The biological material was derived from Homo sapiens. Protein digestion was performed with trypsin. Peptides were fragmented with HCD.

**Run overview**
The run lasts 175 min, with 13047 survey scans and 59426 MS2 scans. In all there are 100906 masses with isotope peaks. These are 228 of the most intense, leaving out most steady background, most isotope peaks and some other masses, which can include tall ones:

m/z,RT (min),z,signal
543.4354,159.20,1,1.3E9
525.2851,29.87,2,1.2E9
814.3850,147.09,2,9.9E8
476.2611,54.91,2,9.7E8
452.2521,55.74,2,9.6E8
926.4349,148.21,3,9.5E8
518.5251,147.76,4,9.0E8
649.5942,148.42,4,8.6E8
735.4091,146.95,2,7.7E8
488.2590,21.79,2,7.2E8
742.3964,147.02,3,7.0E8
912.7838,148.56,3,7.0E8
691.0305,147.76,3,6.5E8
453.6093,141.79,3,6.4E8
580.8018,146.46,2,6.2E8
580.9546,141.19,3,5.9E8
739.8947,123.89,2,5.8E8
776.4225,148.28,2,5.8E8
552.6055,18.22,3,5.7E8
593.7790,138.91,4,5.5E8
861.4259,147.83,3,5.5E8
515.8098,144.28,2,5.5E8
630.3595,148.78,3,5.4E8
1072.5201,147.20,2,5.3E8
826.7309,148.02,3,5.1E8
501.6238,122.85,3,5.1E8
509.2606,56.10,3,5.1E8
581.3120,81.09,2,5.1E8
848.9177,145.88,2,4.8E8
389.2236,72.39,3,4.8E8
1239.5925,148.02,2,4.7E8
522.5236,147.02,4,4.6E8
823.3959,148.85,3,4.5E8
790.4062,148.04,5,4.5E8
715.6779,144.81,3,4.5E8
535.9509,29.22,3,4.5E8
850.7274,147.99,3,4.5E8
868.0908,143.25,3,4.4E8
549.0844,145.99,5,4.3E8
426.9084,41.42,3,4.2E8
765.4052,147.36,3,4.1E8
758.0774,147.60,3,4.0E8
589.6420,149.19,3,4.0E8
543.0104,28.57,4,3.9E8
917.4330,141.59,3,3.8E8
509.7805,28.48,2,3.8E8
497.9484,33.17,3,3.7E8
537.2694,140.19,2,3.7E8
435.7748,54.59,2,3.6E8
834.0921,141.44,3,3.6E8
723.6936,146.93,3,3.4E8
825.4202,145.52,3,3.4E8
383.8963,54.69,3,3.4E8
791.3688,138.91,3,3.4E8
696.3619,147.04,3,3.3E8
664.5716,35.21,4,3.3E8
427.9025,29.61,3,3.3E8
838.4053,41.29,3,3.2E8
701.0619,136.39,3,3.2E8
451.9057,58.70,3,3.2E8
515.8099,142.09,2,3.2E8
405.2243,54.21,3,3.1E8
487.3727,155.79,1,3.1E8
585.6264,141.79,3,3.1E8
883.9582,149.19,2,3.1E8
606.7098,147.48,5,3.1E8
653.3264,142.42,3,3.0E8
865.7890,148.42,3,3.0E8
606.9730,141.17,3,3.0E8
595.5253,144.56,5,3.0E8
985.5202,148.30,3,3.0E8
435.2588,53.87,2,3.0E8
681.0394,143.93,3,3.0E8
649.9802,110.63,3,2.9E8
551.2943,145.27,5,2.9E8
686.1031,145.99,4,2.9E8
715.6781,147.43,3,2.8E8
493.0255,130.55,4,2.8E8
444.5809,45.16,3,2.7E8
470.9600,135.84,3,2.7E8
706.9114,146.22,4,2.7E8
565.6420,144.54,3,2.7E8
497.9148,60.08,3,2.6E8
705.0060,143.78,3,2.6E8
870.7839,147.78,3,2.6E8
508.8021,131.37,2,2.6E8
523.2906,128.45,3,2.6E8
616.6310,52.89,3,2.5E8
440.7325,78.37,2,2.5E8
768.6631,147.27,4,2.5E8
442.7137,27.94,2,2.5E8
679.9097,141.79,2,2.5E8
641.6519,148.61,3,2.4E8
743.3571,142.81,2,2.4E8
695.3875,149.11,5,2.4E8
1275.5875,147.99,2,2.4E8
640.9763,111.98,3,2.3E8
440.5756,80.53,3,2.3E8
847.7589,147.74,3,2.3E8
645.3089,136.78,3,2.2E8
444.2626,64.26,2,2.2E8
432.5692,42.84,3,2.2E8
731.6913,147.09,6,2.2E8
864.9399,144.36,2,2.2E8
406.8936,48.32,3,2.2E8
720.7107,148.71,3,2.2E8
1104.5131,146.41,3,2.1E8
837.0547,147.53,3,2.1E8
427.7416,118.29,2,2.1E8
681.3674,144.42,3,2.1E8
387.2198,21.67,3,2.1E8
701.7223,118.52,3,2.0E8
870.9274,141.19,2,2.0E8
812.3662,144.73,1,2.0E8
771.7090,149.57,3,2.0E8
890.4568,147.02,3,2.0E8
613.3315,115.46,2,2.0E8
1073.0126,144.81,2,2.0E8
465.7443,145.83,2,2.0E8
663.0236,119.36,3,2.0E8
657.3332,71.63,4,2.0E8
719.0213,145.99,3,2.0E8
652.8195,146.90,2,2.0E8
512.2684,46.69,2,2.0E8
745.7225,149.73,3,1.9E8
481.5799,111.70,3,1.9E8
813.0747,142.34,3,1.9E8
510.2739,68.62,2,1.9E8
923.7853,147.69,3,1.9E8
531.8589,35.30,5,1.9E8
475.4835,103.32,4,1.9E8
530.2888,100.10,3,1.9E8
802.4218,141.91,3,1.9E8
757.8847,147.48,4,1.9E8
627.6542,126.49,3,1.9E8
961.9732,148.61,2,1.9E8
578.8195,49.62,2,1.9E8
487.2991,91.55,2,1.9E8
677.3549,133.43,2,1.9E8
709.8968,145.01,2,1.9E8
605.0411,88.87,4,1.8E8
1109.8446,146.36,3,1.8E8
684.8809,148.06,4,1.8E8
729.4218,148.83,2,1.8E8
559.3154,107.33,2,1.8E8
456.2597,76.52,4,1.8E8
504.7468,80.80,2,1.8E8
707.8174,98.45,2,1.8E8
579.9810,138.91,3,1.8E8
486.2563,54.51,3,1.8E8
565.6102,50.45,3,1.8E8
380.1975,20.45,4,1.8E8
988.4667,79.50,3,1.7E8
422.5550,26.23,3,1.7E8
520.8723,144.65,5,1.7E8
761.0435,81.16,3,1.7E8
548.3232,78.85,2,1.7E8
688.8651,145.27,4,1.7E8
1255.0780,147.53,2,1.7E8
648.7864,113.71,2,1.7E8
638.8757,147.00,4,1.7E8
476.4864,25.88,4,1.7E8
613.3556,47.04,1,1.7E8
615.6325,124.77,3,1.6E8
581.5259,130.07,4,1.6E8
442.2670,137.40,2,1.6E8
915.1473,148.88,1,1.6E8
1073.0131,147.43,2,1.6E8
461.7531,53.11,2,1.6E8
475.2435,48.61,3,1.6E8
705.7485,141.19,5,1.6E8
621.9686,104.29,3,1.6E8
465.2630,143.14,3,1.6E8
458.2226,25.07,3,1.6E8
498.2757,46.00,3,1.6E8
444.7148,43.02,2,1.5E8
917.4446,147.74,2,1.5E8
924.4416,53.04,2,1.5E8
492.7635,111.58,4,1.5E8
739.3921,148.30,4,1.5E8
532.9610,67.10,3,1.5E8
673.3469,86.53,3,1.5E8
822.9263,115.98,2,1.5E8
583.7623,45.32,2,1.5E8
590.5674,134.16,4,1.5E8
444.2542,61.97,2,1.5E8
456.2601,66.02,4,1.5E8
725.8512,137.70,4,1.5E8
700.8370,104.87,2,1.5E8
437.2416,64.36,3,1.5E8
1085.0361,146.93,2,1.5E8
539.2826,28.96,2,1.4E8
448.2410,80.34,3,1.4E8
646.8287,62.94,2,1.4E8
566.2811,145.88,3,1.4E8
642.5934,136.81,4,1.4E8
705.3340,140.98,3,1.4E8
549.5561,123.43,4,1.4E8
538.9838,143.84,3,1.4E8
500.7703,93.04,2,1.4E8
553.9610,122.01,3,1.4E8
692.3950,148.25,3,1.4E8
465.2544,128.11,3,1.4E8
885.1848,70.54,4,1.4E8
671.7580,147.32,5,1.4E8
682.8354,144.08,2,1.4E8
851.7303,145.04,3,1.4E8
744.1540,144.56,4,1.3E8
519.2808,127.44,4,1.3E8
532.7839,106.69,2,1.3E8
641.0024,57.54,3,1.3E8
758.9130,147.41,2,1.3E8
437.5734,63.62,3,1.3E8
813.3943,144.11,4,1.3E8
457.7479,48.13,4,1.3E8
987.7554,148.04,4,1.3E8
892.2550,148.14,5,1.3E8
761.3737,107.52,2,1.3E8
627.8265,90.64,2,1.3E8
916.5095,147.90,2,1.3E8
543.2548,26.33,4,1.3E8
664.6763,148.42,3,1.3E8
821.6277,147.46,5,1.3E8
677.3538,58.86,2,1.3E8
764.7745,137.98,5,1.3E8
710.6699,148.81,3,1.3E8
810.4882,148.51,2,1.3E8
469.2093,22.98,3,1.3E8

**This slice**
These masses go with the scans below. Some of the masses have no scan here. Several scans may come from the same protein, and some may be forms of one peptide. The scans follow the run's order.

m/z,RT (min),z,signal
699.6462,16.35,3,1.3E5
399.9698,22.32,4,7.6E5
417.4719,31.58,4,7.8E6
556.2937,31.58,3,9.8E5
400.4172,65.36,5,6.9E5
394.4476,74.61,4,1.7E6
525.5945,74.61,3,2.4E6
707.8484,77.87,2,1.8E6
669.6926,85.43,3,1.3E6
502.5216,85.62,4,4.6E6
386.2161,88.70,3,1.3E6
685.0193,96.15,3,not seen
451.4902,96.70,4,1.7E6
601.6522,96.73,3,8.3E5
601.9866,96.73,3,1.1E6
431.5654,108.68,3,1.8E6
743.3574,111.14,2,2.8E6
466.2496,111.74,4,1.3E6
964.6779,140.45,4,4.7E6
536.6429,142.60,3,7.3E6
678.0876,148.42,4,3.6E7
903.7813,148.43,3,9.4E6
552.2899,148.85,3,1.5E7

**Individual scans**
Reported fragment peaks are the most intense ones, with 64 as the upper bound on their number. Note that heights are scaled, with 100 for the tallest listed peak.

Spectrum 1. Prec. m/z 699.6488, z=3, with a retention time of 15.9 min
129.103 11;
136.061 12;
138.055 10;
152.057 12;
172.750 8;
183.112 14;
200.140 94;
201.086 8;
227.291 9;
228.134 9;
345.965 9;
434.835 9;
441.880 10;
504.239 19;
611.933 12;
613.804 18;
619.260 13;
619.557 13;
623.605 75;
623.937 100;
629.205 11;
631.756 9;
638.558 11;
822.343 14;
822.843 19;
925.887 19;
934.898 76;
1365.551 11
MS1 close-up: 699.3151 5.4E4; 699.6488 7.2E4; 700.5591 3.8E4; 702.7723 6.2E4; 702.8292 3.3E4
Sequences that fit: unknown

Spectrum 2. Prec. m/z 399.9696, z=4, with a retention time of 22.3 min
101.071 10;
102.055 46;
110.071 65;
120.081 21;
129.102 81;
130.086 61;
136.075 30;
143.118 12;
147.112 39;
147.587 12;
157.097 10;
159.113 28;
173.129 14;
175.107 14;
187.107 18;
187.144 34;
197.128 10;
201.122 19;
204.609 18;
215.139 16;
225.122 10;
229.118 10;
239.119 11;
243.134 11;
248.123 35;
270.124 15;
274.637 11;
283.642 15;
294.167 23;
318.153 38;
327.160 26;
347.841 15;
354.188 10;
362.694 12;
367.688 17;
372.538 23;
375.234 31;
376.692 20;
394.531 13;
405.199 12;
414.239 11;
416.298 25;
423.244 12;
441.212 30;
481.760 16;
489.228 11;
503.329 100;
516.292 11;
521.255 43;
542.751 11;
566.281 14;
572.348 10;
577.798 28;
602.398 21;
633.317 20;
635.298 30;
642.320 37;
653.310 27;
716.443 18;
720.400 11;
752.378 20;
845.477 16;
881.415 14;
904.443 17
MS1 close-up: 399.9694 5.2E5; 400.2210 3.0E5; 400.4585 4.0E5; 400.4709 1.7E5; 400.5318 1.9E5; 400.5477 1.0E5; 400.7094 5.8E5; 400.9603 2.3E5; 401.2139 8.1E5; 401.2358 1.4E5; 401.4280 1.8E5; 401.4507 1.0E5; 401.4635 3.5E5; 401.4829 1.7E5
Sequences that fit:
1. RHNSASVENVSLRK (99%)
From: Insulin receptor substrate 2 (IRS2, Q9Y4H2)
Ion assignments:
| m/z | ion |
|---|---|
| 147.112 | y1 |
| 416.298 | y3 |
| 503.329 | y4 |
| 602.398 | y5 |
| 716.443 | y6 |
| 845.477 | y7 |
| 423.244 | y7^2+ |
| 516.292 | y9^2+ |
| 294.167 | b2 |
| 147.587 | b2^2+ |
| 204.609 | b3^2+ |
| 248.123 | b4^2+ |
| 566.281 | b5 |
| 283.642 | b5^2+ |
| 653.310 | b6 |
| 327.160 | b6^2+ |
| 752.378 | b7 |
| 376.692 | b7^2+ |
| 881.415 | b8 |
| 441.212 | b8^2+ |
| 394.531 | b11^3+ |
| 129.102 | y1-H2O |
| 130.086 | y1-NH3 |
| 414.239 | y7-H2O^2+ |
| 239.119 | b4-H2O^2+ |
| 274.637 | b5-H2O^2+ |
| 635.298 | b6-H2O |
| 318.153 | b6-H2O^2+ |
| 367.688 | b7-H2O^2+ |
| 489.228 | b9-H2O^2+ |
| 159.113 | int SV-CO |
| 173.129 | int SL-CO |
| 187.107 | int SV |
| 201.122 | int SL |
| 229.118 | int VE |
| 102.055 | Imm-E |
| 110.071 | Imm-H |

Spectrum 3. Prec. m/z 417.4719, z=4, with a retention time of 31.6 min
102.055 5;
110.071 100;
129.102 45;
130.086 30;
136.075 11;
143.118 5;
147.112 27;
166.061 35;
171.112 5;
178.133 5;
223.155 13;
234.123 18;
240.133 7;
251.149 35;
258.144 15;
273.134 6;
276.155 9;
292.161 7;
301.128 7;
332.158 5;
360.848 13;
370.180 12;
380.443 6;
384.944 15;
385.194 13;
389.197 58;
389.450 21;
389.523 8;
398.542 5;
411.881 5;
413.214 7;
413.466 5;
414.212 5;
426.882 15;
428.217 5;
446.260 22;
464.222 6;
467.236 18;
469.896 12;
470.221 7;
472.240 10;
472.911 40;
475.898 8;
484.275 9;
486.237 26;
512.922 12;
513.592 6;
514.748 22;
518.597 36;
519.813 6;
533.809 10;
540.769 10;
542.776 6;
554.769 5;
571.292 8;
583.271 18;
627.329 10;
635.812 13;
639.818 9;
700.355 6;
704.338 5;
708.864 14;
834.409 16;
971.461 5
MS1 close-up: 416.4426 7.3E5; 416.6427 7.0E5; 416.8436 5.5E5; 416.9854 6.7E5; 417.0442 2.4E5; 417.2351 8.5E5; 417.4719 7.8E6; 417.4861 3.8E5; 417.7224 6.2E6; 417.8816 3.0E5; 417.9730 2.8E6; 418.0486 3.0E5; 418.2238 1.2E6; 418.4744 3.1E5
Sequences that fit:
1. IHYIRTEGNHGLEK (99%)
From: E3 ubiquitin-protein ligase HECW1 (HECW1, Q76N89)
Ion assignments:
| m/z | ion |
|---|---|
| 147.112 | y1 |
| 276.155 | y2 |
| 446.260 | y4 |
| 292.161 | y5^2+ |
| 627.329 | y11^2+ |
| 708.864 | y12^2+ |
| 472.911 | y12^3+ |
| 518.597 | y13^3+ |
| 389.197 | y13^4+ |
| 251.149 | b2 |
| 414.212 | b3 |
| 542.776 | b9^2+ |
| 639.818 | b11^2+ |
| 426.882 | b11^3+ |
| 129.102 | y1-H2O |
| 130.086 | y1-NH3 |
| 258.144 | y2-H2O |
| 700.355 | y12-NH3^2+ |
| 223.155 | a2 |
| 413.214 | prec-NH3^4+ |
| 143.118 | int GL-CO |
| 171.112 | int GL |
| 273.134 | int HY-CO |
| 301.128 | int HY |
| 102.055 | Imm-E |
| 110.071 | Imm-H |
| 136.075 | Imm-Y |
| 389.450 | y13^4+ M+1 |
| 413.466 | prec-NH3^4+ M+1 |

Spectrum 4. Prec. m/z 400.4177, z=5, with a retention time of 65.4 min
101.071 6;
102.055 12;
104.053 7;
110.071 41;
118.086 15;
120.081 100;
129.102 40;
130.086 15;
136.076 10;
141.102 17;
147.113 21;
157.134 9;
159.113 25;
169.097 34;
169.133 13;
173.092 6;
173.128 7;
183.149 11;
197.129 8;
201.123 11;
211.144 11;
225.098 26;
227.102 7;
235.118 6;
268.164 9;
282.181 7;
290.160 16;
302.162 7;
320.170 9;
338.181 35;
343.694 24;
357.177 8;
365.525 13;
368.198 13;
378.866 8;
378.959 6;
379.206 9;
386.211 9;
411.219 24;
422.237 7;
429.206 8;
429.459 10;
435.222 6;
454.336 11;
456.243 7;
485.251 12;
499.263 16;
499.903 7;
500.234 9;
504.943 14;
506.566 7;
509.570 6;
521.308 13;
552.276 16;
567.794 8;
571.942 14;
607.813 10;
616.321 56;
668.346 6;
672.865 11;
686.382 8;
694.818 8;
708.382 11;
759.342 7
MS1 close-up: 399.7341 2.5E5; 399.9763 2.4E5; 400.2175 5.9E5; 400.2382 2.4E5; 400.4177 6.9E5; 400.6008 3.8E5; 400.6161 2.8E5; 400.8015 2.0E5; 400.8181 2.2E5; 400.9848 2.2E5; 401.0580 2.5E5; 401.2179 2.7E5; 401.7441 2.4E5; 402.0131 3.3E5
Sequences that fit:
1. HSIFPALPHHGQERRSK picked at isotope +1 (99%)
From: E3 ubiquitin-protein ligase HECW1 (HECW1, Q76N89)
Ion assignments:
| m/z | ion |
|---|---|
| 147.113 | y1 |
| 499.263 | y8^2+ |
| 567.794 | y9^2+ |
| 378.866 | y9^3+ |
| 616.321 | y10^2+ |
| 411.219 | y10^3+ |
| 672.865 | y11^2+ |
| 708.382 | y12^2+ |
| 504.943 | y13^3+ |
| 225.098 | b2 |
| 338.181 | b3 |
| 485.251 | b4 |
| 129.102 | y1-H2O |
| 130.086 | y1-NH3 |
| 607.813 | y10-NH3^2+ |
| 320.170 | b3-H2O |
| 141.102 | int PA-CO |
| 169.097 | int PA |
| 173.128 | int SI-CO |
| 183.149 | int LP-CO |
| 201.123 | int SI |
| 211.144 | int LP |
| 235.118 | int PH |
| 282.181 | int PAL |
| 101.071 | Imm-Q |
| 102.055 | Imm-E |
| 110.071 | Imm-H |
| 120.081 | Imm-F |

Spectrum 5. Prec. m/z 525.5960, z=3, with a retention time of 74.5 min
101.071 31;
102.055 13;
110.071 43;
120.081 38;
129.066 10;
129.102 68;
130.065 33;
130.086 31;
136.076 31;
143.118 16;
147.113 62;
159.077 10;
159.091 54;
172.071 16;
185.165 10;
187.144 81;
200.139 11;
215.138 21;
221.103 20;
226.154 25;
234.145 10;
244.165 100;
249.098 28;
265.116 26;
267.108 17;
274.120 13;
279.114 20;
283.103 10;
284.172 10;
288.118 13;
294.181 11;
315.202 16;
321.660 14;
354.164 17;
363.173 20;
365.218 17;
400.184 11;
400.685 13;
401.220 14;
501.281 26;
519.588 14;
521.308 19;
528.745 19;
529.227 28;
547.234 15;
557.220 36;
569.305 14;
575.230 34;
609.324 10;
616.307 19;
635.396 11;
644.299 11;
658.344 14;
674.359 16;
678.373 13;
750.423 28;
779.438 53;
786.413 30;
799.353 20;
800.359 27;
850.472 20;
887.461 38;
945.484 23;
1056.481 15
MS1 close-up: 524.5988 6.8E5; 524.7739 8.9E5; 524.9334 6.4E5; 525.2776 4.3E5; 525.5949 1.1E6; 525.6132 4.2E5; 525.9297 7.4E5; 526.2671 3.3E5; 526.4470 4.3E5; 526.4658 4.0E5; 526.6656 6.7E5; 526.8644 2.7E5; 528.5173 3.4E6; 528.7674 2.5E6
Sequences that fit:
1. EHNGHITGIDWAPK (99%)
From: Actin-related protein 2/3 complex subunit 1A (ARPC1A, Q92747)
Ion assignments:
| m/z | ion |
|---|---|
| 147.113 | y1 |
| 244.165 | y2 |
| 315.202 | y3 |
| 501.281 | y4 |
| 616.307 | y5 |
| 786.413 | y7 |
| 887.461 | y8 |
| 569.305 | y10^2+ |
| 267.108 | b2 |
| 575.230 | b5 |
| 288.118 | b5^2+ |
| 129.102 | y1-H2O |
| 130.086 | y1-NH3 |
| 226.154 | y2-H2O |
| 249.098 | b2-H2O |
| 557.220 | b5-H2O |
| 279.114 | b5-H2O^2+ |
| 1056.481 | b10-H2O |
| 528.745 | b10-H2O^2+ |
| 102.055 | a1 |
| 547.234 | a5 |
| 519.588 | prec-H2O^3+ |
| 159.077 | int TG |
| 172.071 | int NG |
| 187.144 | int IT-CO |
| 215.138 | int IT |
| 110.071 | Imm-H |
| 159.091 | Imm-W |

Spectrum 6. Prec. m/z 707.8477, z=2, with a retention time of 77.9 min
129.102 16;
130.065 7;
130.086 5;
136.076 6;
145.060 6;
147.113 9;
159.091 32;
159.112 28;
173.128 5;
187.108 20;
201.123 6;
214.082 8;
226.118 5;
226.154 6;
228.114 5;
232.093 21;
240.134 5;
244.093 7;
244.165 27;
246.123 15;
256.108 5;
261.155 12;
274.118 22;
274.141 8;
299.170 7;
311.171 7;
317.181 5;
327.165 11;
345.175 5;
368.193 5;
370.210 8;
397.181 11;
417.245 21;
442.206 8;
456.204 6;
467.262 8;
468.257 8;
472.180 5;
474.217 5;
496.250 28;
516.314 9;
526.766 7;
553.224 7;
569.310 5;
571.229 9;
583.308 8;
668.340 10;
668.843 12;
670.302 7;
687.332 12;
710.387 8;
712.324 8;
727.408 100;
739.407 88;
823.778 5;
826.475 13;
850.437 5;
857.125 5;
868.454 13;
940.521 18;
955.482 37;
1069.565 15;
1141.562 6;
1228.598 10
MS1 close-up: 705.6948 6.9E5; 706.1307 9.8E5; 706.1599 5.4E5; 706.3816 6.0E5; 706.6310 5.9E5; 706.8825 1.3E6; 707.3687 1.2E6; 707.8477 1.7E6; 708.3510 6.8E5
Sequences that fit:
1. SVSWSEPGGGQVPK (99%)
From: Metabotropic glutamate receptor 1 (GRM1, Q13255)
Ion assignments:
| m/z | ion |
|---|---|
| 147.113 | y1 |
| 244.165 | y2 |
| 739.407 | y8 |
| 370.210 | y8^2+ |
| 868.454 | y9 |
| 955.482 | y10 |
| 1141.562 | y11 |
| 1228.598 | y12 |
| 187.108 | b2 |
| 274.141 | b3 |
| 129.102 | y1-H2O |
| 130.086 | y1-NH3 |
| 226.154 | y2-H2O |
| 850.437 | y9-H2O |
| 442.206 | b4-H2O |
| 159.112 | a2 |
| 397.181 | int PGGGQ |
| 496.250 | int PGGGQV |
| 159.091 | Imm-W |
Another precursor seems to contribute: SGSLENVPNVGVNK, 2+, precursor 707.37. Ions: b2 145.060, b3 232.093, y2 261.155, b4 345.175, y4 417.245, b5 474.217, y5 516.314, b7 687.332, y7 727.408, y8 826.475, y9 940.521, y10 1069.565

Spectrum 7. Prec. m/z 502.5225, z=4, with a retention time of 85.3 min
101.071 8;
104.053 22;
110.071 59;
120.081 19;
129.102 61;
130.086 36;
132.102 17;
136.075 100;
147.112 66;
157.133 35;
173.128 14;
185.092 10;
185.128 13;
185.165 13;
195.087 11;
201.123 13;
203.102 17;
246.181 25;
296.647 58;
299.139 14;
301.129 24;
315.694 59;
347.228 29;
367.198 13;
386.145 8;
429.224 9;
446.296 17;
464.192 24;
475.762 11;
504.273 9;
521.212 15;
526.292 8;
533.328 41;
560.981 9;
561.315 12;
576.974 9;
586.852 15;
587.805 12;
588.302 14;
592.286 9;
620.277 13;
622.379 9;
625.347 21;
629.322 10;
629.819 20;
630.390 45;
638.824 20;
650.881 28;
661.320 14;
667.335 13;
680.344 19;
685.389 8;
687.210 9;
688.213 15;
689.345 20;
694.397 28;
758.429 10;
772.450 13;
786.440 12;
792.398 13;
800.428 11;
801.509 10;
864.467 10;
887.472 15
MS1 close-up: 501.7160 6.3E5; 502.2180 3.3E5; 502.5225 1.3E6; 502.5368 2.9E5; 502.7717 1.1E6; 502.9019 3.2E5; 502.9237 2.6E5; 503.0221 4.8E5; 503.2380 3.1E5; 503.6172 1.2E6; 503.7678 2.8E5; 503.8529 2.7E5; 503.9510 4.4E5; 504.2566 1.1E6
Sequences that fit:
1. YYHGVSGALRATTPSVTVK (99%)
From: E3 ubiquitin-protein ligase HECW1 (HECW1, Q76N89)
Ion assignments:
| m/z | ion |
|---|---|
| 147.112 | y1 |
| 246.181 | y2 |
| 347.228 | y3 |
| 446.296 | y4 |
| 533.328 | y5 |
| 315.694 | y6^2+ |
| 586.852 | y11^2+ |
| 650.881 | y13^2+ |
| 694.397 | y14^2+ |
| 560.981 | y17^3+ |
| 464.192 | b3 |
| 521.212 | b4 |
| 620.277 | b5 |
| 588.302 | b11^2+ |
| 638.824 | b12^2+ |
| 689.345 | b13^2+ |
| 129.102 | y1-H2O |
| 130.086 | y1-NH3 |
| 685.389 | y14-H2O^2+ |
| 629.819 | b12-H2O^2+ |
| 680.344 | b13-H2O^2+ |
| 299.139 | a2 |
| 592.286 | a5 |
| 157.133 | int AL-CO |
| 173.128 | int VT-CO |
| 185.092 | int PS |
| 185.128 | int AL |
| 195.087 | int HG |
| 201.123 | int VT |
| 203.102 | int TT |
| 301.129 | int YH |
| 110.071 | Imm-H |
| 136.075 | Imm-Y |
| 561.315 | y17^3+ M+1 |

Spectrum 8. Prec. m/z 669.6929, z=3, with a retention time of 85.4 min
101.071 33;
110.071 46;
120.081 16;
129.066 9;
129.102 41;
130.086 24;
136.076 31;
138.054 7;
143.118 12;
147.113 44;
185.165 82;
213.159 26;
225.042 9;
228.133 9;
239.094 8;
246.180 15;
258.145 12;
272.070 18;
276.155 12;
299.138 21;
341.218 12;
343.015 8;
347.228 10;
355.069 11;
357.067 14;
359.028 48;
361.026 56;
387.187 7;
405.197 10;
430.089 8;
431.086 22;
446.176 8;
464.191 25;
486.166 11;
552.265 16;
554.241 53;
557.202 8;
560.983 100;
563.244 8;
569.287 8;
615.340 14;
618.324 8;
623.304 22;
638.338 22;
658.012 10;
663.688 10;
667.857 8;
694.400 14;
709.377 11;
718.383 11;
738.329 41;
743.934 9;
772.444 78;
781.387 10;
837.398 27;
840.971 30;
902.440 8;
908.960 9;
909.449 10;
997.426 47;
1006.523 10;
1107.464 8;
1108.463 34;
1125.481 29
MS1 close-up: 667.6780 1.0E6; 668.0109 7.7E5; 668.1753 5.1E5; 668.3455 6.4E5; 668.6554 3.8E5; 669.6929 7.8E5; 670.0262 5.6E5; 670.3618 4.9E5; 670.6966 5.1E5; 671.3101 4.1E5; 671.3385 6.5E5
The same neutral mass as scan 7, at another charge and at about the same time. Recurring here: that scan's b3, y1, y2, y3, y14^2+ and y17^3+.
Sequences that fit:
1. YYHGVSGALRATTPSVTVK (90%)
From: E3 ubiquitin-protein ligase HECW1 (HECW1, Q76N89)
Ion assignments:
| m/z | ion |
|---|---|
| 147.113 | y1 |
| 246.180 | y2 |
| 347.228 | y3 |
| 694.400 | y14^2+ |
| 743.934 | y15^2+ |
| 772.444 | y16^2+ |
| 840.971 | y17^2+ |
| 560.983 | y17^3+ |
| 615.340 | y18^3+ |
| 464.191 | b3 |
| 781.387 | b15^2+ |
| 129.102 | y1-H2O |
| 130.086 | y1-NH3 |
| 446.176 | b3-H2O |
| 299.138 | a2 |
| 663.688 | prec-H2O^3+ |
| 387.187 | int TTPS |
| 110.071 | Imm-H |
| 136.076 | Imm-Y |
Another precursor seems to contribute: LVQC(cam)VDAFEEK, 2+, precursor 669.32. Ions: b2 213.159, y2 276.155, b3 341.218, y3 405.197, y4 552.265, y5 623.304, y6 738.329, y7 837.398, y8 997.426, y9 1125.481

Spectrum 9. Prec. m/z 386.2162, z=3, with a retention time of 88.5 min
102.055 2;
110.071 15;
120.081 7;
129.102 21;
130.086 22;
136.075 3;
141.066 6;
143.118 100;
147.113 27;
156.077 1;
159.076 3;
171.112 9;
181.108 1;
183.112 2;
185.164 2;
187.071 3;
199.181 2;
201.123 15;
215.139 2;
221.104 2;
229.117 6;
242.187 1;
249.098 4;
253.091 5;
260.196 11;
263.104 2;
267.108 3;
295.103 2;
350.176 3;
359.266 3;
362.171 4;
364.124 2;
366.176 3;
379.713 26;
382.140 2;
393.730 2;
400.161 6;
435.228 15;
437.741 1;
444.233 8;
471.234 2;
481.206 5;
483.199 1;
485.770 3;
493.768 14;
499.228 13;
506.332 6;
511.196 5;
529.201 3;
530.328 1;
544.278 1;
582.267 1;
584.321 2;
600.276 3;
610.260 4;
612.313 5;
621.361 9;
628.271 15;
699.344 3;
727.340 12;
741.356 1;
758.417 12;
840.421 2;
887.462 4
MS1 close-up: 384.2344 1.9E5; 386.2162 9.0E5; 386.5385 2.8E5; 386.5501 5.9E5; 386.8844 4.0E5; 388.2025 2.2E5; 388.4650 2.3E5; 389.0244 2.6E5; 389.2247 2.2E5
Sequences that fit:
1. GIVEHDFVIK (99%)
From: Guanine nucleotide-binding protein subunit alpha-12 (GNA12, Q03113)
Ion assignments:
| m/z | ion |
|---|---|
| 147.113 | y1 |
| 260.196 | y2 |
| 359.266 | y3 |
| 506.332 | y4 |
| 621.361 | y5 |
| 758.417 | y6 |
| 379.713 | y6^2+ |
| 887.462 | y7 |
| 444.233 | y7^2+ |
| 493.768 | y8^2+ |
| 171.112 | b2 |
| 129.102 | y1-H2O |
| 130.086 | y1-NH3 |
| 435.228 | y7-H2O^2+ |
| 143.118 | a2 |
| 242.187 | a3 |
| 201.123 | int VE-CO |
| 229.117 | int VE |
| 249.098 | int EH-H2O |
| 253.091 | int HD |
| 263.104 | int DF |
| 267.108 | int EH |
| 362.171 | int DFV |
| 366.176 | int VEH |
| 400.161 | int HDF |
| 481.206 | int VEHD |
| 499.228 | int HDFV |
| 529.201 | int EHDF |
| 102.055 | Imm-E |
| 110.071 | Imm-H |
| 120.081 | Imm-F |

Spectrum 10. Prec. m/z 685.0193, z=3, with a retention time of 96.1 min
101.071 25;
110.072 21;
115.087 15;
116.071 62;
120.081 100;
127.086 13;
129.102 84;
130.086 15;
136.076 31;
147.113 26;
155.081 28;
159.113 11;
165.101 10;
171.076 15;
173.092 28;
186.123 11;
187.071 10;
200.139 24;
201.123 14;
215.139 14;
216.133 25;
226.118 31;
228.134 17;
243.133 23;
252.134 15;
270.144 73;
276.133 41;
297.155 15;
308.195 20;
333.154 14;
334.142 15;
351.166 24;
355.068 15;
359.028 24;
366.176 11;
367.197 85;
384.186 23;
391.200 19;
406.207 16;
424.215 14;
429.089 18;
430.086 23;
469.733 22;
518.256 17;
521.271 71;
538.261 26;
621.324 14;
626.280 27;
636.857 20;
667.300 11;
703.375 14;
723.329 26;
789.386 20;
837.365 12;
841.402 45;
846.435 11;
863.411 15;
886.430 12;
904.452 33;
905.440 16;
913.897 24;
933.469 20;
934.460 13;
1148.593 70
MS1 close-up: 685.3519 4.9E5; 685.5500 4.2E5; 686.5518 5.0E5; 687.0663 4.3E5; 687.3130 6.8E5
Sequences that fit: unknown

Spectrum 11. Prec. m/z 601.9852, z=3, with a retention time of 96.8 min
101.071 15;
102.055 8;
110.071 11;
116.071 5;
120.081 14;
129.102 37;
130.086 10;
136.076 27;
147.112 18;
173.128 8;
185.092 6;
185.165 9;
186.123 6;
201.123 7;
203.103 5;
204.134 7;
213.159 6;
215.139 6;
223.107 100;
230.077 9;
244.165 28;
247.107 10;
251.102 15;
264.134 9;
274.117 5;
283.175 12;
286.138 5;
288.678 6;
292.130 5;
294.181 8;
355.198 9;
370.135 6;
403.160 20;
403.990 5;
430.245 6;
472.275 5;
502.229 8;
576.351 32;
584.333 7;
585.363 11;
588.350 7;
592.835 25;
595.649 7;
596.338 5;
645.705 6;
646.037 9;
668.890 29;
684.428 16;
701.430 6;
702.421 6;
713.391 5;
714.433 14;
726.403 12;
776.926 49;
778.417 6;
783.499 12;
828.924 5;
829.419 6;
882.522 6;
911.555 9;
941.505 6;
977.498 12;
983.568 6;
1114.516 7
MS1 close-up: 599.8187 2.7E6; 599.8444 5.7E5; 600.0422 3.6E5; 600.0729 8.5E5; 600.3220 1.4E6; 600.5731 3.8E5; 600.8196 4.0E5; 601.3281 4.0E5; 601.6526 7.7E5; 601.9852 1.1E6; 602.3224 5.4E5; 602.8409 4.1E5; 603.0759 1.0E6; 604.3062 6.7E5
Sequences that fit:
1. SYTDYRVGTALPGKFK picked at isotope +1 (90%)
From: 1,4-alpha-glucan-branching enzyme (GBE1, Q04446)
Ion assignments:
| m/z | ion |
|---|---|
| 147.112 | y1 |
| 294.181 | y2 |
| 576.351 | y5 |
| 288.678 | y5^2+ |
| 668.890 | y12^2+ |
| 726.403 | y13^2+ |
| 776.926 | y14^2+ |
| 251.102 | b2 |
| 1114.516 | b10 |
| 828.924 | b15^2+ |
| 129.102 | y1-H2O |
| 130.086 | y1-NH3 |
| 223.107 | a2 |
| 595.649 | prec-H2O^3+ |
| 186.123 | int GK |
| 283.175 | int PGK |
| 430.245 | int PGKF |
| 120.081 | Imm-F |
| 136.076 | Imm-Y |
| 829.419 | b15^2+ M+1 |

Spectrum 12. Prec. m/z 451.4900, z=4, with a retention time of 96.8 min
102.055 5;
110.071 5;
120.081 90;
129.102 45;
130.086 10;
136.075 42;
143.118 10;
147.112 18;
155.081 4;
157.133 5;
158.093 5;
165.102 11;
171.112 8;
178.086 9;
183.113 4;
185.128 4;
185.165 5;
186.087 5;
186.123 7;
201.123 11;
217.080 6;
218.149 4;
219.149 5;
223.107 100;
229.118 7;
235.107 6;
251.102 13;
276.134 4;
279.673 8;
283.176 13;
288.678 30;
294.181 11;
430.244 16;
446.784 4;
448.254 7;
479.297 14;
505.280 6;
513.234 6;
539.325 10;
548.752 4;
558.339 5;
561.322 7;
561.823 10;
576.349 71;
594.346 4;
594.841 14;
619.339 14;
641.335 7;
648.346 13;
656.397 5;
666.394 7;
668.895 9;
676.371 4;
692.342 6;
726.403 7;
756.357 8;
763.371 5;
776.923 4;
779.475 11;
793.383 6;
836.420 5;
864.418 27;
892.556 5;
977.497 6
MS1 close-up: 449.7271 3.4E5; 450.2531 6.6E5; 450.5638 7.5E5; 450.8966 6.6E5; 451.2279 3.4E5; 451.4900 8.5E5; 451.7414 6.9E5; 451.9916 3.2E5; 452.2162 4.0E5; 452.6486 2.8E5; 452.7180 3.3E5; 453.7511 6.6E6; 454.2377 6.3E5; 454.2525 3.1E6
Sequences that fit:
1. SYTDYRVGTALPGKFK (90%)
From: 1,4-alpha-glucan-branching enzyme (GBE1, Q04446)
Ion assignments:
| m/z | ion |
|---|---|
| 147.112 | y1 |
| 294.181 | y2 |
| 479.297 | y4 |
| 576.349 | y5 |
| 288.678 | y5^2+ |
| 668.895 | y12^2+ |
| 726.403 | y13^2+ |
| 776.923 | y14^2+ |
| 251.102 | b2 |
| 129.102 | y1-H2O |
| 130.086 | y1-NH3 |
| 513.234 | b9-H2O^2+ |
| 548.752 | b10-H2O^2+ |
| 223.107 | a2 |
| 155.081 | int PG |
| 157.133 | int AL-CO |
| 185.128 | int AL |
| 186.123 | int GK |
| 217.080 | int TD |
| 283.176 | int PGK |
| 430.244 | int PGKF |
| 120.081 | Imm-F |
| 136.075 | Imm-Y |

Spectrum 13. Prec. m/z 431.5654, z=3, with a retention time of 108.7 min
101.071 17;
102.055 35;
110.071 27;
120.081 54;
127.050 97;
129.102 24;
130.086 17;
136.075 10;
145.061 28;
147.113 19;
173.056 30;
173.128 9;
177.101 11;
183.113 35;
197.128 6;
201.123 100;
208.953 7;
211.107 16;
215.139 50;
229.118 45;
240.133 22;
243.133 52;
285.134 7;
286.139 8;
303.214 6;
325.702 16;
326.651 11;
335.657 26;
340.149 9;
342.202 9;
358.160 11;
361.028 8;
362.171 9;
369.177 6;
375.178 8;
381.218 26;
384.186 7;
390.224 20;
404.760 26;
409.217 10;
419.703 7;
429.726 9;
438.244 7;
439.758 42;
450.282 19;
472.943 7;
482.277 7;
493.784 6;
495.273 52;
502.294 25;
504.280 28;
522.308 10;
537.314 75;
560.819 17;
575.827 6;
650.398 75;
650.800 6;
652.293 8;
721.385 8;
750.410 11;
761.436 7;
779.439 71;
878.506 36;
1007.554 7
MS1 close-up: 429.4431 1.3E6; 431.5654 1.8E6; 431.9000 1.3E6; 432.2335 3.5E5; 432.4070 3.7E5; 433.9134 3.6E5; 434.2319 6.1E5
Sequences that fit:
1. GDLEVELSFRK (99%)
From: Vinexin (SORBS3, O60504)
Ion assignments:
| m/z | ion |
|---|---|
| 147.113 | y1 |
| 303.214 | y2 |
| 450.282 | y3 |
| 537.314 | y4 |
| 650.398 | y5 |
| 325.702 | y5^2+ |
| 779.439 | y6 |
| 390.224 | y6^2+ |
| 878.506 | y7 |
| 439.758 | y7^2+ |
| 1007.554 | y8 |
| 504.280 | y8^2+ |
| 560.819 | y9^2+ |
| 173.056 | b2 |
| 286.139 | b3 |
| 129.102 | y1-H2O |
| 130.086 | y1-NH3 |
| 761.436 | y6-H2O |
| 381.218 | y6-H2O^2+ |
| 495.273 | y8-H2O^2+ |
| 145.061 | a2 |
| 173.128 | int LS-CO |
| 183.113 | int LS-H2O |
| 201.123 | int LS |
| 215.139 | int LE-CO |
| 229.118 | int DL |
| 243.133 | int LE |
| 340.149 | int DLE-H2O |
| 342.202 | int LEV |
| 358.160 | int DLE |
| 102.055 | Imm-E |
| 120.081 | Imm-F |

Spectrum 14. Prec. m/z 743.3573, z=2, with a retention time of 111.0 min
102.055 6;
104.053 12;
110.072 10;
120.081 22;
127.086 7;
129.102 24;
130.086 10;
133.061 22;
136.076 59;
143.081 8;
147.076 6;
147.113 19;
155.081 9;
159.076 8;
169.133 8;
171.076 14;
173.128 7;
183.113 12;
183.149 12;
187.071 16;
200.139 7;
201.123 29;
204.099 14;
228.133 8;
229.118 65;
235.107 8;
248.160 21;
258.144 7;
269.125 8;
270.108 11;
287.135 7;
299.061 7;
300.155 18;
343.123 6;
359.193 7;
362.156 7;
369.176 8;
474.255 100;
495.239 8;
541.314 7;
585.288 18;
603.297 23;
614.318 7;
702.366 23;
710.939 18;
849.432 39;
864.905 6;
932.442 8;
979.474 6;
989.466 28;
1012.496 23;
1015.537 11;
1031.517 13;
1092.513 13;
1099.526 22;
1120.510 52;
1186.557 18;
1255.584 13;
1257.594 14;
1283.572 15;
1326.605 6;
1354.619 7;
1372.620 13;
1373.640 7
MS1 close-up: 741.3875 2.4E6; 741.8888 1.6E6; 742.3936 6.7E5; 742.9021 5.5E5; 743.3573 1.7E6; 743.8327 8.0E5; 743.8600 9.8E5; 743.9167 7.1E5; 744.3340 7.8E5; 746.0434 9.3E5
Sequences that fit:
1. IDASSYFVEPETK (99%)
From: E3 ubiquitin-protein ligase HECW1 (HECW1, Q76N89)
Ion assignments:
| m/z | ion |
|---|---|
| 147.113 | y1 |
| 248.160 | y2 |
| 474.255 | y4 |
| 603.297 | y5 |
| 702.366 | y6 |
| 849.432 | y7 |
| 1012.496 | y8 |
| 1099.526 | y9 |
| 1186.557 | y10 |
| 1257.594 | y11 |
| 1372.620 | y12 |
| 229.118 | b2 |
| 300.155 | b3 |
| 129.102 | y1-H2O |
| 130.086 | y1-NH3 |
| 359.193 | y3-H2O |
| 585.288 | y5-H2O |
| 1354.619 | y12-H2O |
| 369.176 | b4-H2O |
| 201.123 | a2 |
| 159.076 | int AS |
| 187.071 | int DA |
| 102.055 | Imm-E |
| 120.081 | Imm-F |
| 136.076 | Imm-Y |

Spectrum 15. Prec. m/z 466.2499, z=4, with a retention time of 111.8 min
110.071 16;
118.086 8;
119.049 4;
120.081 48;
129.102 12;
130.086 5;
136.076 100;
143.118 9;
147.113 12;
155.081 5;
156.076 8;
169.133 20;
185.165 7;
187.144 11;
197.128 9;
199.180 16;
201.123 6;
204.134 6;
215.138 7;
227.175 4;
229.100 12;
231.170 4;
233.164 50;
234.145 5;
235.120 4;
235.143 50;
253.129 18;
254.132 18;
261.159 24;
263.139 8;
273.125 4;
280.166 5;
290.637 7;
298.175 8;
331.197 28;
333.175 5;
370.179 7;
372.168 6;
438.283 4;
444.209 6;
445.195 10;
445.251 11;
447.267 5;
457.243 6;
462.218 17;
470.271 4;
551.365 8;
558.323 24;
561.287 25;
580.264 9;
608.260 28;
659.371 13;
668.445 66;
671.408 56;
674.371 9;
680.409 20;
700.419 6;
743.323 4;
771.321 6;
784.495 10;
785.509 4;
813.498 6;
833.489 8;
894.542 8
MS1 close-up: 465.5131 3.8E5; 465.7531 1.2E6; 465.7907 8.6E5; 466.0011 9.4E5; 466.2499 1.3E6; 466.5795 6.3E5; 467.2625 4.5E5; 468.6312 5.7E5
Sequences that fit:
1. C(cam)RQYYPVTIPLHVSK picked at isotope +1 (95%)
From: Raftlin (RFTN1, Q14699)
Ion assignments:
| m/z | ion |
|---|---|
| 147.113 | y1 |
| 234.145 | y2 |
| 470.271 | y4 |
| 680.409 | y6 |
| 894.542 | y8 |
| 445.195 | b3 |
| 608.260 | b4 |
| 771.321 | b5 |
| 129.102 | y1-H2O |
| 130.086 | y1-NH3 |
| 580.264 | a4 |
| 743.323 | a5 |
| 280.166 | int PVT-H2O |
| 298.175 | int PVT |
| 110.071 | Imm-H |
| 136.076 | Imm-Y |

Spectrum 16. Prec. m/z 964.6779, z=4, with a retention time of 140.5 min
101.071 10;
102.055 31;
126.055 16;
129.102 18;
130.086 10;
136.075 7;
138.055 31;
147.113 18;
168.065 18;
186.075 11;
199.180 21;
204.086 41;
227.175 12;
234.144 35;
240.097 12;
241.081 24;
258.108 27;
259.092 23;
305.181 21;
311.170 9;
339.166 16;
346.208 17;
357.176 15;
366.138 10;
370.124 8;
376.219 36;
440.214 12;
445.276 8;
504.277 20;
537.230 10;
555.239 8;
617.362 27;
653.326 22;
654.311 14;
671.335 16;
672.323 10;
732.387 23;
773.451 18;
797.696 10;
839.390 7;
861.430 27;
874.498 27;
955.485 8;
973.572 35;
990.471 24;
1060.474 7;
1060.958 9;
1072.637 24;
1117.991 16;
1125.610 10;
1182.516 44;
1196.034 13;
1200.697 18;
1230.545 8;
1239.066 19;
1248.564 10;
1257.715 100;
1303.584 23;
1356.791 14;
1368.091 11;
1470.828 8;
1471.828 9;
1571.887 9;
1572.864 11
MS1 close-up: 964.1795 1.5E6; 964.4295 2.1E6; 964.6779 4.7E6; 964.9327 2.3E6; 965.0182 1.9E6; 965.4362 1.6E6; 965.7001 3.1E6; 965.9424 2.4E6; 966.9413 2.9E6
Sequences that fit:
1. LLQEYVYEHEREGNTEEDELEEEEEDLQAASK picked at isotope +2 (99%)
From: Metabotropic glutamate receptor 1 (GRM1, Q13255)
Ion assignments:
| m/z | ion |
|---|---|
| 147.113 | y1 |
| 234.144 | y2 |
| 305.181 | y3 |
| 376.219 | y4 |
| 504.277 | y5 |
| 617.362 | y6 |
| 732.387 | y7 |
| 861.430 | y8 |
| 990.471 | y9 |
| 1248.564 | y11 |
| 227.175 | b2 |
| 1060.474 | b17^2+ |
| 1117.991 | b18^2+ |
| 1182.516 | b19^2+ |
| 1239.066 | b20^2+ |
| 1303.584 | b21^2+ |
| 1368.091 | b22^2+ |
| 129.102 | y1-H2O |
| 130.086 | y1-NH3 |
| 1230.545 | y11-H2O |
| 199.180 | a2 |
| 357.176 | int DLQ |
| 101.071 | Imm-Q |
| 102.055 | Imm-E |
| 136.075 | Imm-Y |

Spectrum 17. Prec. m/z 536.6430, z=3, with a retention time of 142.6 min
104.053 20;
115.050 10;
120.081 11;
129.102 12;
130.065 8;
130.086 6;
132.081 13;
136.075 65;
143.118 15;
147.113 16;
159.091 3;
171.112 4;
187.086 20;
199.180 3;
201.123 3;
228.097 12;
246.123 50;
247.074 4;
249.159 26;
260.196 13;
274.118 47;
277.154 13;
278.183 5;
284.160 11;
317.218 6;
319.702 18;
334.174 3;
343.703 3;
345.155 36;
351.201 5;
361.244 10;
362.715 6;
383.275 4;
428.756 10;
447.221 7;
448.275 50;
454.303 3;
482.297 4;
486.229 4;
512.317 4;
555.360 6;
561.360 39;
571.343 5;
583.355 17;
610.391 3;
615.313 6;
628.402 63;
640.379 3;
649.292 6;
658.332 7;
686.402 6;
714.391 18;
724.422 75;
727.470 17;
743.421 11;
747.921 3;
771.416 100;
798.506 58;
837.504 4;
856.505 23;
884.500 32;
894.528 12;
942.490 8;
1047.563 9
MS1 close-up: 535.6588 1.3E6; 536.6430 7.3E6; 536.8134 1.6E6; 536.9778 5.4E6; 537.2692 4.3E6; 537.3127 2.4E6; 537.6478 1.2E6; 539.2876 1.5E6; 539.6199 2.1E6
Sequences that fit:
1. LLREAMGIYISTLK (99%)
From: Activator of 90 kDa heat shock protein ATPase homolog 1 (AHSA1, O95433)
Ion assignments:
| m/z | ion |
|---|---|
| 147.113 | y1 |
| 260.196 | y2 |
| 361.244 | y3 |
| 448.275 | y4 |
| 561.360 | y5 |
| 724.422 | y6 |
| 362.715 | y6^2+ |
| 837.504 | y7 |
| 894.528 | y8 |
| 747.921 | y13^2+ |
| 383.275 | b3 |
| 512.317 | b4 |
| 583.355 | b5 |
| 714.391 | b6 |
| 771.416 | b7 |
| 884.500 | b8 |
| 1047.563 | b9 |
| 129.102 | y1-H2O |
| 130.086 | y1-NH3 |
| 199.180 | a2 |
| 555.360 | a5 |
| 686.402 | a6 |
| 743.421 | a7 |
| 856.505 | a8 |
| 143.118 | int GI-CO |
| 171.112 | int GI |
| 201.123 | int IS |
| 249.159 | int IY-CO |
| 277.154 | int IY |
| 334.174 | int GIY |
| 104.053 | Imm-M |
| 136.075 | Imm-Y |

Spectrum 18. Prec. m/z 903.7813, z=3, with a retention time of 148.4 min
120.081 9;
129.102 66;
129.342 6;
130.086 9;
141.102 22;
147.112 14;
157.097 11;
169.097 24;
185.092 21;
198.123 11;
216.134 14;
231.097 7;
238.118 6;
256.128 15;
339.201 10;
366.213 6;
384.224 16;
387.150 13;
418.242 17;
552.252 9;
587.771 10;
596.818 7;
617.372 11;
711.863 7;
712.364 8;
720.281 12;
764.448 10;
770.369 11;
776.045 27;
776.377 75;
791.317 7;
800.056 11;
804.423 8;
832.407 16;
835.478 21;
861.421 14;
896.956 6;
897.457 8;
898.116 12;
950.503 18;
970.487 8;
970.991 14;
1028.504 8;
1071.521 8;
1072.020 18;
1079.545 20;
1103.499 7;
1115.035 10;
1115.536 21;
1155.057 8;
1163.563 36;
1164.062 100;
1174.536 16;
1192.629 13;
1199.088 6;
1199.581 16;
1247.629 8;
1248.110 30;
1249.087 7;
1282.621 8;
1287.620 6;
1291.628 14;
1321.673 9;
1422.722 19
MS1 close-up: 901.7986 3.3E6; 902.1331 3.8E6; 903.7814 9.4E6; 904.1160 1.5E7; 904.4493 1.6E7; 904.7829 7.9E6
Sequences that fit: no confident match

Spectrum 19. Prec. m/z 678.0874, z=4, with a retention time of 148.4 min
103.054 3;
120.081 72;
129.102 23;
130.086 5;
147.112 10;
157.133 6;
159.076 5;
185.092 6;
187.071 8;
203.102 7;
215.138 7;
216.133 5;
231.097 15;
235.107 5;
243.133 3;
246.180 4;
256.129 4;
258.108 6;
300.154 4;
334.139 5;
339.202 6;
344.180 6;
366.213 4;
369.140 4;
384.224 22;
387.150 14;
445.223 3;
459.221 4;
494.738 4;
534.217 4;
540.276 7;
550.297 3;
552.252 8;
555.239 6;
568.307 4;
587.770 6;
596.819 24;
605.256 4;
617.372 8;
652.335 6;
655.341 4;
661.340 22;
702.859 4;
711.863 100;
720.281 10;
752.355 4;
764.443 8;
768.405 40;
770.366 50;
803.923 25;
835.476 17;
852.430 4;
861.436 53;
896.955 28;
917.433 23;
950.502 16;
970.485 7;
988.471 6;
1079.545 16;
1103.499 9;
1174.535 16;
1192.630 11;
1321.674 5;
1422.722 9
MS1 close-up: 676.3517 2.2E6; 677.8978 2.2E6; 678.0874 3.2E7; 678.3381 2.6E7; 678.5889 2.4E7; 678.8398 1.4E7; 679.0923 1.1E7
Sequences that fit: no peptide assigned

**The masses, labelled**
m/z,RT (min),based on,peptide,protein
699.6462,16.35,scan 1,unassigned,-
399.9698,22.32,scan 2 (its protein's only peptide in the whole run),RHNSASVENVSLRK,IRS2 (rests on one peptide)
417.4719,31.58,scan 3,IHYIRTEGNHGLEK,HECW1
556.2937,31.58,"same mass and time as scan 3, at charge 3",IHYIRTEGNHGLEK,HECW1
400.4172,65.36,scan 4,HSIFPALPHHGQERRSK picked at isotope +1,HECW1
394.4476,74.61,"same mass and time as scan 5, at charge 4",EHNGHITGIDWAPK,ARPC1A
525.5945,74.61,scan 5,EHNGHITGIDWAPK,ARPC1A
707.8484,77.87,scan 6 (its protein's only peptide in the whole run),SVSWSEPGGGQVPK,GRM1 (rests on one peptide)
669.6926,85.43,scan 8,YYHGVSGALRATTPSVTVK,HECW1
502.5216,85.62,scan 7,YYHGVSGALRATTPSVTVK,HECW1
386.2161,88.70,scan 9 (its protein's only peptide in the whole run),GIVEHDFVIK,GNA12 (rests on one peptide)
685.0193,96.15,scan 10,unassigned,-
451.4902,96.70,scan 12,SYTDYRVGTALPGKFK,GBE1
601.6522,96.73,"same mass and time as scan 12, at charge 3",SYTDYRVGTALPGKFK,GBE1
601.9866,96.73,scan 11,SYTDYRVGTALPGKFK picked at isotope +1,GBE1
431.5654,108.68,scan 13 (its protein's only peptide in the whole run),GDLEVELSFRK,SORBS3 (rests on one peptide)
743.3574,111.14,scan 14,IDASSYFVEPETK,HECW1
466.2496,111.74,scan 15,C(cam)RQYYPVTIPLHVSK picked at isotope +1,RFTN1
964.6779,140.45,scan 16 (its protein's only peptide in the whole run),LLQEYVYEHEREGNTEEDELEEEEEDLQAASK picked at isotope +2,GRM1 (rests on one peptide)
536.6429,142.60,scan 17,LLREAMGIYISTLK,AHSA1
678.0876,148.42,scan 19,unassigned,-
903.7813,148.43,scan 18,unassigned,-
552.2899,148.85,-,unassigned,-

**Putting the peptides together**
- Scans 3, 4, 7, 8 and 14: 4 peptides of E3 ubiquitin-protein ligase HECW1 (HECW1, Q76N89). These scans cover residues 145-157, 162-180, 238-254 and 1149-1162 of its 1606 residues.
- Scans 6 and 16: 2 peptides of Metabotropic glutamate receptor 1 (GRM1, Q13255). These scans cover residues 892-905 and 1105-1136 of its 1194 residues.